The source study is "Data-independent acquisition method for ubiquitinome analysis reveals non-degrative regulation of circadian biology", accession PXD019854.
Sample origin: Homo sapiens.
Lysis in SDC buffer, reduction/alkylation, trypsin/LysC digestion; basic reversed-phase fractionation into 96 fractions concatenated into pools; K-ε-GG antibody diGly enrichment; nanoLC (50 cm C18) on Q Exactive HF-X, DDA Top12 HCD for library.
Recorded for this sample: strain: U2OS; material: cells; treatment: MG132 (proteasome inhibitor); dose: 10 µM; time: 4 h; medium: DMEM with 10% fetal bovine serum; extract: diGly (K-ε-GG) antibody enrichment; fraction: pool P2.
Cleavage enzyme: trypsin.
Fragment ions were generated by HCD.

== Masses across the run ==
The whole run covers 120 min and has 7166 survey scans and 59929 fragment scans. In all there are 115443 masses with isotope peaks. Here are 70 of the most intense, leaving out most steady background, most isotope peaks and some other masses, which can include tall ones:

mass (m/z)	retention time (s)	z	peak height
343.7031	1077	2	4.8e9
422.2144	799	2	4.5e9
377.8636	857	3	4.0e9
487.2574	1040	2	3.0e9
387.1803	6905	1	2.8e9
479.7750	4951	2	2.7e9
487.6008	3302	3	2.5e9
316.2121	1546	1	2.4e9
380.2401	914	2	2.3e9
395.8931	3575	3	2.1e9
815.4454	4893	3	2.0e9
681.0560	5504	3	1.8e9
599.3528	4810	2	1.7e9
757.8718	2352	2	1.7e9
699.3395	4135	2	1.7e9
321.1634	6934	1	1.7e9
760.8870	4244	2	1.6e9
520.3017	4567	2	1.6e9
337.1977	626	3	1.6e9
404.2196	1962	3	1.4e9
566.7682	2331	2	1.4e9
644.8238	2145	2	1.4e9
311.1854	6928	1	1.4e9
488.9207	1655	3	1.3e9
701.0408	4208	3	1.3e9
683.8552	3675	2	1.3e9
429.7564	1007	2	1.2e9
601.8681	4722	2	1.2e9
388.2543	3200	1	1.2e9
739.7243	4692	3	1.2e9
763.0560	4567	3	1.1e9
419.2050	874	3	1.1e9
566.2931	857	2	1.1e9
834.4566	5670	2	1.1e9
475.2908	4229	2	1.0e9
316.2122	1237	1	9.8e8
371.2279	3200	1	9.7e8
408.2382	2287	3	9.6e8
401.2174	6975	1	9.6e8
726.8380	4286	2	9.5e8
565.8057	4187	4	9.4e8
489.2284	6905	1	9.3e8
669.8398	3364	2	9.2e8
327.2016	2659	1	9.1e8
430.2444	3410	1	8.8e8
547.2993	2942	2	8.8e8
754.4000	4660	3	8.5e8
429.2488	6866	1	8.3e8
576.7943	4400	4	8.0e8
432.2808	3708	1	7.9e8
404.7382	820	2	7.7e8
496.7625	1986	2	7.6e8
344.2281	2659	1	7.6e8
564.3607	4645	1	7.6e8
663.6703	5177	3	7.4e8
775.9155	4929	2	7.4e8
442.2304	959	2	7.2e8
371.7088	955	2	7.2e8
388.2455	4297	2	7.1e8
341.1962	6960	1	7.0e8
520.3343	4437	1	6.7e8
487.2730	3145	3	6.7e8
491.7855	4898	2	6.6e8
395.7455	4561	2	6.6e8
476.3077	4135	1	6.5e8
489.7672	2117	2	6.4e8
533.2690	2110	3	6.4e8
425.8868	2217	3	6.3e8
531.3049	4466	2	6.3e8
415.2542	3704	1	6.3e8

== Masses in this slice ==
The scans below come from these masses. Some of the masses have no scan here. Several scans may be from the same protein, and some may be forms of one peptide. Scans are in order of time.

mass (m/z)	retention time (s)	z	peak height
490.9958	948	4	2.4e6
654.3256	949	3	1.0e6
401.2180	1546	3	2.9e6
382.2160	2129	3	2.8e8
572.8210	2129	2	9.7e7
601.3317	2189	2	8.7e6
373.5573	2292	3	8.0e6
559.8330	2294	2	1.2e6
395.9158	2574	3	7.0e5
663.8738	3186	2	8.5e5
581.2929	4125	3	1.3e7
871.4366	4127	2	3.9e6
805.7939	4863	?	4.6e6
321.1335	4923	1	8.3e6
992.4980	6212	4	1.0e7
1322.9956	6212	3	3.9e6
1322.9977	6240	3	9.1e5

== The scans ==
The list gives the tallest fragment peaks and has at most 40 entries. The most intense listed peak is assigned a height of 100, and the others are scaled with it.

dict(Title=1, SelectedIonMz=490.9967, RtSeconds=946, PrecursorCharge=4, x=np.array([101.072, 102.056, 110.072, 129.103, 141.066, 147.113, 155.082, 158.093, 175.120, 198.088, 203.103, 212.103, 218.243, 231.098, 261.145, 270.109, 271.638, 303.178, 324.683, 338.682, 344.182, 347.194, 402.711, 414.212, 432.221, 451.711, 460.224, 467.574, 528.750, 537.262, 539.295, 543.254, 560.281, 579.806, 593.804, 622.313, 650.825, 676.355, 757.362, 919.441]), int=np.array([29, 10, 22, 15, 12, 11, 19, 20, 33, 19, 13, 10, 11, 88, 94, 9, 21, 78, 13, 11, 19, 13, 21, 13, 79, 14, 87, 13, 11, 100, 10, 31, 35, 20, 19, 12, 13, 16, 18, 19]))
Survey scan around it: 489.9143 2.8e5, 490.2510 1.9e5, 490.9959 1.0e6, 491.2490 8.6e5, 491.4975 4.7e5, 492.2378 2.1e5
Peak labels:
175.120 y1
303.178 y3
432.221 y4
560.281 y5
539.295 b4
676.355 b5
338.682 b5^2
402.711 b6^2
919.441 b7
460.224 b7^2
537.262 b9^2
593.804 b10^2
622.313 b11^2
650.825 b12^2
158.093 y1-17
414.212 y4-18
543.254 y5-17
271.638 y5-18^2
757.362 y8-18
261.145 b4-18^2
451.711 b7-17^2
528.750 b9-17^2
155.082 internal-PG
270.109 internal-DPG
101.072 immonium Q
102.056 immonium E
110.072 immonium H
Assignment: PK[GG]AQHQDPGLGGTQEGAR (confidence 99%)
Source protein: DnaJ homolog subfamily B member 2 (DNAJB2, P25686)

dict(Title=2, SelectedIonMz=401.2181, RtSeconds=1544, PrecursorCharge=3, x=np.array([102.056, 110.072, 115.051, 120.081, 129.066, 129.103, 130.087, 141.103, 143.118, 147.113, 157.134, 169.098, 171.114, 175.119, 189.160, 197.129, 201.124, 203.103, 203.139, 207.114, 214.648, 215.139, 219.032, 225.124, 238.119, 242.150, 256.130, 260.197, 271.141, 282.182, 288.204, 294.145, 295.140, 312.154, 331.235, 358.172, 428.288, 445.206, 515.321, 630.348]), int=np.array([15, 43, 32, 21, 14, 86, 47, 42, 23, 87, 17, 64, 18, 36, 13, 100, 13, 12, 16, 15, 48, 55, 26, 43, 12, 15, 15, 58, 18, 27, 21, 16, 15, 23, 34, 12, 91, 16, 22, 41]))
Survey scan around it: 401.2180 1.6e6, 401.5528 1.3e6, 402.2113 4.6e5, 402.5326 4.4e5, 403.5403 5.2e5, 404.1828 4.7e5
Peak labels:
147.113 y1
260.197 y2
331.235 y3
428.288 y4
214.648 y4^2
515.321 y5
630.348 y6
129.103 y1-18
130.087 y1-17
225.124 b2-18
312.154 b3-18
102.056 a1
215.139 a2
141.103 internal-PA-28
169.098 internal-PA
201.124 internal-LS
238.119 internal-SPA-18
256.130 internal-SPA
282.182 internal-PAL
358.172 internal-K[GG]D
445.206 internal-SK[GG]D
Assignment: ELSK[GG]DSPALK (confidence 99%)
Source protein: Protein SERAC1 (SERAC1, Q96JX3)

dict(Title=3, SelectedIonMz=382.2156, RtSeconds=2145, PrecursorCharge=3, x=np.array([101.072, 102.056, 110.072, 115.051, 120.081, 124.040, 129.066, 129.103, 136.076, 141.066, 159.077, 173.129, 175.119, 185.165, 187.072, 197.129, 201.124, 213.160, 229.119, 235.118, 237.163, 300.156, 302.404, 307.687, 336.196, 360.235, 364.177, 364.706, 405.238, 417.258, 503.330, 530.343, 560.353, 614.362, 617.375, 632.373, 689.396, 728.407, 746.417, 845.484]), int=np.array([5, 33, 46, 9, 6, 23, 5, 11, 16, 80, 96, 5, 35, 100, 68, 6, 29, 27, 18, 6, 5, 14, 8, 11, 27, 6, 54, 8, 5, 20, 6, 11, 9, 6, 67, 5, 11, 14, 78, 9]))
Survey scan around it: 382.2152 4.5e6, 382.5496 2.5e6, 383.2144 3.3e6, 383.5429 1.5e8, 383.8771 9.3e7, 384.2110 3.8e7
Peak labels:
175.119 y1
417.258 y2
530.343 y3
617.375 y4
746.417 y5
845.484 y6
187.072 b2
300.156 b3
728.407 y5-18
364.706 y5-18^2
159.077 a2
173.129 internal-SL-28
185.165 internal-LV-28
201.124 internal-SL
213.160 internal-LV
229.119 internal-VE
102.056 immonium E
Assignment: GELVESLK[GG]R (confidence 99%)
Source protein: Lipid droplet-regulating VLDL assembly factor AUP1 (AUP1, Q9Y679)

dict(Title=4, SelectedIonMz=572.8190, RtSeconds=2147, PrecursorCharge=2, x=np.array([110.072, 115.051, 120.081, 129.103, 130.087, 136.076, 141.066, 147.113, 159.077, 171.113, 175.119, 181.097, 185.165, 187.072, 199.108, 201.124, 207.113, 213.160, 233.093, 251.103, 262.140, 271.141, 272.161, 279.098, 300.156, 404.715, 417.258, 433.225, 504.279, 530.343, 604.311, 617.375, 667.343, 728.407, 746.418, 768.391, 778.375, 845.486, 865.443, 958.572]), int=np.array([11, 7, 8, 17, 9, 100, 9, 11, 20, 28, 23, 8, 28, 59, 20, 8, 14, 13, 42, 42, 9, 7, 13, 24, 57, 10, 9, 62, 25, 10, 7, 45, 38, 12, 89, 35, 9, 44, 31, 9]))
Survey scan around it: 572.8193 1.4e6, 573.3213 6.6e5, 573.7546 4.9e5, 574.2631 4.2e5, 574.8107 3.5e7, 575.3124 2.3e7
The same neutral mass as scan 3, in a different charge state and at about the same time. The peaks in common include scan 3's b2, b3, y1, y2, y3, y4, y5 and y6.
Peak labels:
175.119 y1
417.258 y2
530.343 y3
617.375 y4
746.418 y5
845.486 y6
958.572 y7
187.072 b2
300.156 b3
728.407 y5-18
159.077 a2
272.161 a3
Assignment: GELVESLK[GG]R (confidence 99%)
Source protein: Lipid droplet-regulating VLDL assembly factor AUP1 (AUP1, Q9Y679)

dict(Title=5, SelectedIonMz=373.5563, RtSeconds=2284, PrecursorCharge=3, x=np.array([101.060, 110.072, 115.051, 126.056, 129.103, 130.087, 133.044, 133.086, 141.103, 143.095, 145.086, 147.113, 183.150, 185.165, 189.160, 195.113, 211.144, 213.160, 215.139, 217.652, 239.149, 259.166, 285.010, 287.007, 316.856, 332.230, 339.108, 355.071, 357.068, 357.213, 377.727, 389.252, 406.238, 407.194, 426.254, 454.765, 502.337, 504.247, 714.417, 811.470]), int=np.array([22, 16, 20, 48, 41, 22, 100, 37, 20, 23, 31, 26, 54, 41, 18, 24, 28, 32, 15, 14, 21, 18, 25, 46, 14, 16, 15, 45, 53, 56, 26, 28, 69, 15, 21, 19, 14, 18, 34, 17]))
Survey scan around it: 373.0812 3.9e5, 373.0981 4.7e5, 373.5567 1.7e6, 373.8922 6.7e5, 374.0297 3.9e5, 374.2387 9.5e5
Peak labels:
147.113 y1
389.252 y2
502.337 y3
714.417 y5
811.470 y6
406.238 y6^2
454.765 y7^2
211.144 b2
129.103 y1-18
130.087 y1-17
183.150 a2
407.194 internal-PPPD
504.247 internal-PPPPD
Assignment: LPPPPDIK[GG]K (confidence 99%)
Source protein: RNA-binding protein FXR1 (FXR1, P51114)

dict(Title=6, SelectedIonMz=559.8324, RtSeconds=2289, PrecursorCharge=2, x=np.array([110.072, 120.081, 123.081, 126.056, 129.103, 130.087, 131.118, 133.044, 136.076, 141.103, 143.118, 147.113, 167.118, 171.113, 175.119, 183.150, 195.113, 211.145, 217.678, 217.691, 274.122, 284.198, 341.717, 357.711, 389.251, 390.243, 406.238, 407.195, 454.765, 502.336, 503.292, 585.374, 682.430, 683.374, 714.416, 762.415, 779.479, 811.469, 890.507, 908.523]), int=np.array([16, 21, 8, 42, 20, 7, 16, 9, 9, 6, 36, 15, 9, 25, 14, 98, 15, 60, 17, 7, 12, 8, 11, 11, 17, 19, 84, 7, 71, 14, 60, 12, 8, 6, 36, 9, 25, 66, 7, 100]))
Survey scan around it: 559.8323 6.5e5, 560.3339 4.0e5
Same neutral mass as scan 5, at another charge and at about the same time. The peaks in common include that scan's b2, y1, y2, y3, y5, y6, y6^2 and y7^2.
Peak labels:
147.113 y1
389.251 y2
502.336 y3
714.416 y5
357.711 y5^2
811.469 y6
406.238 y6^2
908.523 y7
454.765 y7^2
503.292 y8^2
211.145 b2
129.103 y1-18
130.087 y1-17
890.507 y7-18
183.150 a2
167.118 internal-PP-28
195.113 internal-PP
407.195 internal-PPPD
762.415 internal-PPPDIK[GG]
Assignment: LPPPPDIK[GG]K (confidence 99%)
Source protein: RNA-binding protein FXR1 (FXR1, P51114)

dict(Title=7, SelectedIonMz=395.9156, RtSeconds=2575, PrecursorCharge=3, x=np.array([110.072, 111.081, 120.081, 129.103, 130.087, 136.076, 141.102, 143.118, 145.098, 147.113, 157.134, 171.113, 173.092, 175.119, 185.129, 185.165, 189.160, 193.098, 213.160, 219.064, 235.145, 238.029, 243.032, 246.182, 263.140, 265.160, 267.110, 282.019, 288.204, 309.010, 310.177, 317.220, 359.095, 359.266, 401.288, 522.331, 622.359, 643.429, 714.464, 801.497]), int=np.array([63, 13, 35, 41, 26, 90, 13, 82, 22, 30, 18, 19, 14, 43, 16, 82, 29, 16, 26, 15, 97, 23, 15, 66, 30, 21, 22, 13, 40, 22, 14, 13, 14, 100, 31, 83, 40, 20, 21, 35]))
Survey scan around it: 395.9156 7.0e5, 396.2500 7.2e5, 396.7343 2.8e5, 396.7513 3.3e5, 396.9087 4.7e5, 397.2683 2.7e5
Peak labels:
175.119 y1
288.204 y2
401.288 y3
643.429 y4
714.464 y5
801.497 y6
213.160 b2
185.165 a2
Assignment: VLATSAK[GG]ILR (confidence 99%)
Source protein: Protein SERAC1 (SERAC1, Q96JX3)

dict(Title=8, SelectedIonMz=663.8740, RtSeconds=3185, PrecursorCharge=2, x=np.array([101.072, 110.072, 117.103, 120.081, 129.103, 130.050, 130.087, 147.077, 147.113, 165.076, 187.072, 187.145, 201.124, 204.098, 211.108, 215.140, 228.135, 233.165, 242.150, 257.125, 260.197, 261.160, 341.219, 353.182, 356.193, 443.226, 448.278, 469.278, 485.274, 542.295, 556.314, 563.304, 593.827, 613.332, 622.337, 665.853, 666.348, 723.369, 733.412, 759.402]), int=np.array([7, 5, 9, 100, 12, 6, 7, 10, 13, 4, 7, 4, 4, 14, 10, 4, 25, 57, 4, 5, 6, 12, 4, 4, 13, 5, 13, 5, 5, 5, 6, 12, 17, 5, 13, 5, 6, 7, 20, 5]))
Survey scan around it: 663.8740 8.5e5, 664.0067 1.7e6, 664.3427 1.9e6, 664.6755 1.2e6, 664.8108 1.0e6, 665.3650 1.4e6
Peak labels:
147.077 y1
204.098 y2
759.402 y6
228.135 b2
356.193 b3
469.278 b4
130.050 y1-17
187.072 y2-17
211.108 b2-17
341.219 internal-QLV
443.226 internal-AK[GG]E
485.274 internal-K[GG]EL
542.295 internal-VAK[GG]E
556.314 internal-AK[GG]EL
101.072 immonium Q
Assignment: VQQLVAK[GG]ELGQ (confidence 99%)
Source protein: Lipid droplet-regulating VLDL assembly factor AUP1 (AUP1, Q9Y679)

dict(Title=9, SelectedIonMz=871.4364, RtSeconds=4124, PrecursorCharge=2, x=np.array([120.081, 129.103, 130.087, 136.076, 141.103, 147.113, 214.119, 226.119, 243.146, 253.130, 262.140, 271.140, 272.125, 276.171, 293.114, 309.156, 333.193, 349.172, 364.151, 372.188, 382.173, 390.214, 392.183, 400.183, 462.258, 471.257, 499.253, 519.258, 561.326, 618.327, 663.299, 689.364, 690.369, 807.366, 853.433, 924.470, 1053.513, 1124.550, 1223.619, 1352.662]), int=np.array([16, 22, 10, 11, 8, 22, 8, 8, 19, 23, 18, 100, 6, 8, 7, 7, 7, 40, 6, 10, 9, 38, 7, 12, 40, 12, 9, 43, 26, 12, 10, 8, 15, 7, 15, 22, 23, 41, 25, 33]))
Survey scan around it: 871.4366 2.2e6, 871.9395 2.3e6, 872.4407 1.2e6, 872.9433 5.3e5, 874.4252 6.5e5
Peak labels:
147.113 y1
262.140 y2
349.172 y3
462.258 y4
561.326 y5
690.369 y6
853.433 y7
924.470 y8
1053.513 y9
1124.550 y10
1223.619 y11
1352.662 y12
390.214 b2
519.258 b3
618.327 b4
689.364 b5
129.103 y1-18
130.087 y1-17
272.125 internal-AEA
293.114 internal-YE
364.151 internal-EAY
372.188 internal-K[GG]E
392.183 internal-YEV
471.257 internal-K[GG]EV
120.081 immonium F
136.076 immonium Y
Assignment: FK[GG]EVAEAYEVLSDK (confidence 99%)
Source protein: DnaJ homolog subfamily B member 2 (DNAJB2, P25686)

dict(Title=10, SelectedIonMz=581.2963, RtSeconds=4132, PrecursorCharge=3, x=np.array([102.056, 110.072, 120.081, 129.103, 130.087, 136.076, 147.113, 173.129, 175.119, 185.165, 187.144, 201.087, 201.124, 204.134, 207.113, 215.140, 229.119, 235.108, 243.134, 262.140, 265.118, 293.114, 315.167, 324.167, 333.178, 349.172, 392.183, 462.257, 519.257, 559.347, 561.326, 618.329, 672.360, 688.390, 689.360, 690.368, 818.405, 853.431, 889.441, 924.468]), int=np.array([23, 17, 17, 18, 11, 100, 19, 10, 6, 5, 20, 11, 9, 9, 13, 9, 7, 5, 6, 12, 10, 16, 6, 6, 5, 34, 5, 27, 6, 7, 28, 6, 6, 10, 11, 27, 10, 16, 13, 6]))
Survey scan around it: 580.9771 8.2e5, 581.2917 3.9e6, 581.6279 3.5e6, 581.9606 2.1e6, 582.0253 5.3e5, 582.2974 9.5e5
The same neutral mass as scan 9, in a different charge state and at about the same time. Recurring here: scan 9's y1, y2, y3, y4, y5, y6, y7 and y8.
Peak labels:
147.113 y1
262.140 y2
349.172 y3
462.257 y4
561.326 y5
690.368 y6
853.431 y7
924.468 y8
519.257 b3
618.329 b4
689.360 b5
818.405 b6
889.441 b7
129.103 y1-18
130.087 y1-17
672.360 y6-18
173.129 internal-LS-28
201.087 internal-AE
201.124 internal-LS
207.113 internal-AY-28
229.119 internal-EV
235.108 internal-AY
265.118 internal-YE-28
293.114 internal-YE
392.183 internal-YEV
102.056 immonium E
120.081 immonium F
136.076 immonium Y
Assignment: FK[GG]EVAEAYEVLSDK (confidence 99%)
Source protein: DnaJ homolog subfamily B member 2 (DNAJB2, P25686)

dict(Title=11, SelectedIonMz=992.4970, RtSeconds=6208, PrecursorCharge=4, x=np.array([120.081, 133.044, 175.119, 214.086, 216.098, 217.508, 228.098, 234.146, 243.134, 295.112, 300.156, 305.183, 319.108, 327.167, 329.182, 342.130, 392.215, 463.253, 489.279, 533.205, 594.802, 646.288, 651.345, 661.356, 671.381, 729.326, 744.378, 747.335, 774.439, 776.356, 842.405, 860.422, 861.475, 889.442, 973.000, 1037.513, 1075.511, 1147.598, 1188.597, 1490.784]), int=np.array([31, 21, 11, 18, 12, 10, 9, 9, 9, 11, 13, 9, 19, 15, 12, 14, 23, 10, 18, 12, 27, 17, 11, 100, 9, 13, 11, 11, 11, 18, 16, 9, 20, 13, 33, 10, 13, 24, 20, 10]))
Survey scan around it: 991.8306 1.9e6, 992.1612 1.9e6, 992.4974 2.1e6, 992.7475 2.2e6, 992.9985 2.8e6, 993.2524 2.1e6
Peak labels:
234.146 y2
305.183 y3
392.215 y4
463.253 y5
661.356 y7
774.439 y8
861.475 y9
1147.598 y12
1490.784 y14
973.000 y18^2
889.442 y25^3
319.108 b3
533.205 b5
646.288 b6
747.335 b7
860.422 b8
1075.511 b10
1188.597 b11
1037.513 y19-18^2
729.326 b7-18
842.405 b8-18
216.098 internal-TN
243.134 internal-LE
295.112 internal-FM[Oxidation]
300.156 internal-LEG
329.182 internal-ITN
342.130 internal-PED
120.081 immonium F
133.044 immonium C(cam)
Assignment: TGC[Carbamidomethyl]VDLTITNLLEGAVAFM[Oxidation]PEDITK[GG]GTQSLPTASASK (confidence 99%)
Source protein: Lipid droplet-regulating VLDL assembly factor AUP1 (AUP1, Q9Y679)

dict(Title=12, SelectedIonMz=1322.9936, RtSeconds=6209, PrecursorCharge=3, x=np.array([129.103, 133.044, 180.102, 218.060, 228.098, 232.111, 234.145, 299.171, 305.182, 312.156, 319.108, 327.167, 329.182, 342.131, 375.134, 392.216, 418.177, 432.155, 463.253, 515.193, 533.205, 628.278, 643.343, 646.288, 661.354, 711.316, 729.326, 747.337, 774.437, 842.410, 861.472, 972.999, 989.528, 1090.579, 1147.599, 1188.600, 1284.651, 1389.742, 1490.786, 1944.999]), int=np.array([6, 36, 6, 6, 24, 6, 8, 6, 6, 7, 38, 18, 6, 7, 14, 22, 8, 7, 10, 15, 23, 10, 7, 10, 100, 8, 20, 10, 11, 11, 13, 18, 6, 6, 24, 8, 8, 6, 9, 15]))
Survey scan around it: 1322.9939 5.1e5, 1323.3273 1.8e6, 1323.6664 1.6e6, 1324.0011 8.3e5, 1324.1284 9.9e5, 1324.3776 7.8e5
The same neutral mass as scan 11, in a different charge state and at about the same time. The peaks in common include that scan's y4, y5, y7, y8, y9, y12, y14 and y18^2.
Peak labels:
234.145 y2
305.182 y3
392.216 y4
463.253 y5
661.354 y7
774.437 y8
861.472 y9
989.528 y10
1090.579 y11
1147.599 y12
1389.742 y13
1490.786 y14
1944.999 y18
972.999 y18^2
319.108 b3
418.177 b4
533.205 b5
646.288 b6
747.337 b7
1188.600 b11
129.103 y1-18
643.343 y7-18
515.193 b5-18
628.278 b6-18
729.326 b7-18
842.410 b8-18
1284.651 b12-17
218.060 internal-GC[Carbamidomethyl]
299.171 internal-GAVA
329.182 internal-ITN
342.131 internal-PED
375.134 internal-C[Carbamidomethyl]VD
432.155 internal-GC[Carbamidomethyl]VD
133.044 immonium C(cam)
Assignment: TGC[Carbamidomethyl]VDLTITNLLEGAVAFM[Oxidation]PEDITK[GG]GTQSLPTASASK (confidence 99%)
Source protein: Lipid droplet-regulating VLDL assembly factor AUP1 (AUP1, Q9Y679)

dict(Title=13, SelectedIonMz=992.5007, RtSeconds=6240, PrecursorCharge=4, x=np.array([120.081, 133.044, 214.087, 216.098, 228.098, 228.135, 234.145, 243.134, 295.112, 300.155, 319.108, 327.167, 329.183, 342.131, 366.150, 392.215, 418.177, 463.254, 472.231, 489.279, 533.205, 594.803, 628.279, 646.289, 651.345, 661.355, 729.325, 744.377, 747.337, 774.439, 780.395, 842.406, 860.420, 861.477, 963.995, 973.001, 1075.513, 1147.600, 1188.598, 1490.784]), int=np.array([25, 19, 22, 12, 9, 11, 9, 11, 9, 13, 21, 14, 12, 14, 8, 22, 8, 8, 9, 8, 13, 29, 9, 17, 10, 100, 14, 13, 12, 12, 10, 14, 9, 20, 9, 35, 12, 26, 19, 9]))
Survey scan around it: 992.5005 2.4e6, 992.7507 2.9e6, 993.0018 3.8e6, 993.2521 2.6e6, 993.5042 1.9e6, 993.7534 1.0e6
Same neutral mass as scan 12, at another charge. Shared peaks include scan 12's y4, y5, y7, y8, y9, y12, y14 and y18^2.
Peak labels:
234.145 y2
392.215 y4
463.254 y5
661.355 y7
774.439 y8
861.477 y9
1147.600 y12
1490.784 y14
973.001 y18^2
319.108 b3
418.177 b4
533.205 b5
646.289 b6
747.337 b7
860.420 b8
1075.513 b10
1188.598 b11
963.995 y18-18^2
628.279 b6-18
729.325 b7-18
842.406 b8-18
216.098 internal-TN
228.135 internal-NL
243.134 internal-LE
295.112 internal-FM[Oxidation]
300.155 internal-LEG
329.183 internal-ITN
342.131 internal-PED
366.150 internal-AFM[Oxidation]
120.081 immonium F
133.044 immonium C(cam)
Assignment: TGC[Carbamidomethyl]VDLTITNLLEGAVAFM[Oxidation]PEDITK[GG]GTQSLPTASASK (confidence 90%)
Source protein: Lipid droplet-regulating VLDL assembly factor AUP1 (AUP1, Q9Y679)

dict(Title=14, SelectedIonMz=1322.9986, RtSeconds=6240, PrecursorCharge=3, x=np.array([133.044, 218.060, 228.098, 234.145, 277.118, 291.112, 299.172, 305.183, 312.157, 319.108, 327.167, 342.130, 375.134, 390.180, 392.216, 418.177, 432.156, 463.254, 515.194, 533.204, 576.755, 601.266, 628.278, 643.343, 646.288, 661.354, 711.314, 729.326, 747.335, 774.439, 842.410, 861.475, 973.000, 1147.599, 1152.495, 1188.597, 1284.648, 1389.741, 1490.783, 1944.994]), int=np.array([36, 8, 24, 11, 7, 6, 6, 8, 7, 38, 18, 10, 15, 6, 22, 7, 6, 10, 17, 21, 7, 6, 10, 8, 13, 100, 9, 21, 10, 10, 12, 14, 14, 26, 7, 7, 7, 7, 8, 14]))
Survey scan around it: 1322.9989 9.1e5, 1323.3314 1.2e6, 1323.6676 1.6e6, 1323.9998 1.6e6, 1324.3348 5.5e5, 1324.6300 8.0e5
Same neutral mass as scan 13, in a different charge state and at about the same time. Recurring here: that scan's y4, y5, y7, y8, y9, y12, y14 and y18^2.
Peak labels:
234.145 y2
305.183 y3
392.216 y4
463.254 y5
661.354 y7
774.439 y8
861.475 y9
1147.599 y12
1389.741 y13
1490.783 y14
1944.994 y18
973.000 y18^2
319.108 b3
418.177 b4
533.204 b5
646.288 b6
747.335 b7
1188.597 b11
643.343 y7-18
515.194 b5-18
628.278 b6-18
729.326 b7-18
842.410 b8-18
1284.648 b12-17
291.112 a3
390.180 a4
218.060 internal-GC[Carbamidomethyl]
299.172 internal-GAVA
342.130 internal-PED
375.134 internal-C[Carbamidomethyl]VD
432.156 internal-GC[Carbamidomethyl]VD
133.044 immonium C(cam)
Assignment: TGC[Carbamidomethyl]VDLTITNLLEGAVAFM[Oxidation]PEDITK[GG]GTQSLPTASASK (confidence 90%)
Source protein: Lipid droplet-regulating VLDL assembly factor AUP1 (AUP1, Q9Y679)

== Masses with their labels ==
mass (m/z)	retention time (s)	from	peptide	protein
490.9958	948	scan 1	PK[GG]AQHQDPGLGGTQEGAR	DNAJB2
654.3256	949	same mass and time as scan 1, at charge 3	PK[GG]AQHQDPGLGGTQEGAR	DNAJB2
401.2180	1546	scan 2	ELSK[GG]DSPALK	SERAC1
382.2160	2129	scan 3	GELVESLK[GG]R	AUP1
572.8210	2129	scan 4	GELVESLK[GG]R	AUP1
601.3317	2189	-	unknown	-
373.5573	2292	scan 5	LPPPPDIK[GG]K	FXR1
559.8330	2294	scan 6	LPPPPDIK[GG]K	FXR1
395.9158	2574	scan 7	VLATSAK[GG]ILR	SERAC1
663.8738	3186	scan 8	VQQLVAK[GG]ELGQ	AUP1
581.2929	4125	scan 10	FK[GG]EVAEAYEVLSDK	DNAJB2
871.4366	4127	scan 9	FK[GG]EVAEAYEVLSDK	DNAJB2
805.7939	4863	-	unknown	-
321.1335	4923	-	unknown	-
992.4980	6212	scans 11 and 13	TGC[Carbamidomethyl]VDLTITNLLEGAVAFM[Oxidation]PEDITK[GG]GTQSLPTASASK	AUP1
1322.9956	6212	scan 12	TGC[Carbamidomethyl]VDLTITNLLEGAVAFM[Oxidation]PEDITK[GG]GTQSLPTASASK	AUP1
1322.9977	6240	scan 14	TGC[Carbamidomethyl]VDLTITNLLEGAVAFM[Oxidation]PEDITK[GG]GTQSLPTASASK	AUP1

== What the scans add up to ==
- Scans 1, 9 and 10: 2 peptides of DnaJ homolog subfamily B member 2 (DNAJB2, P25686). These scans cover residues 46-59 and 287-304 of its 324 residues.
- Scans 2 and 7: 2 peptides of Protein SERAC1 (SERAC1, Q96JX3). These scans cover residues 105-114 and 558-567 of its 654 residues.
- Scans 3, 4, 8, 11, 12, 13 and 14: 3 peptides of Lipid droplet-regulating VLDL assembly factor AUP1 (AUP1, Q9Y679). These scans cover residues 136-144, 244-254 and 323-359 of its 410 residues.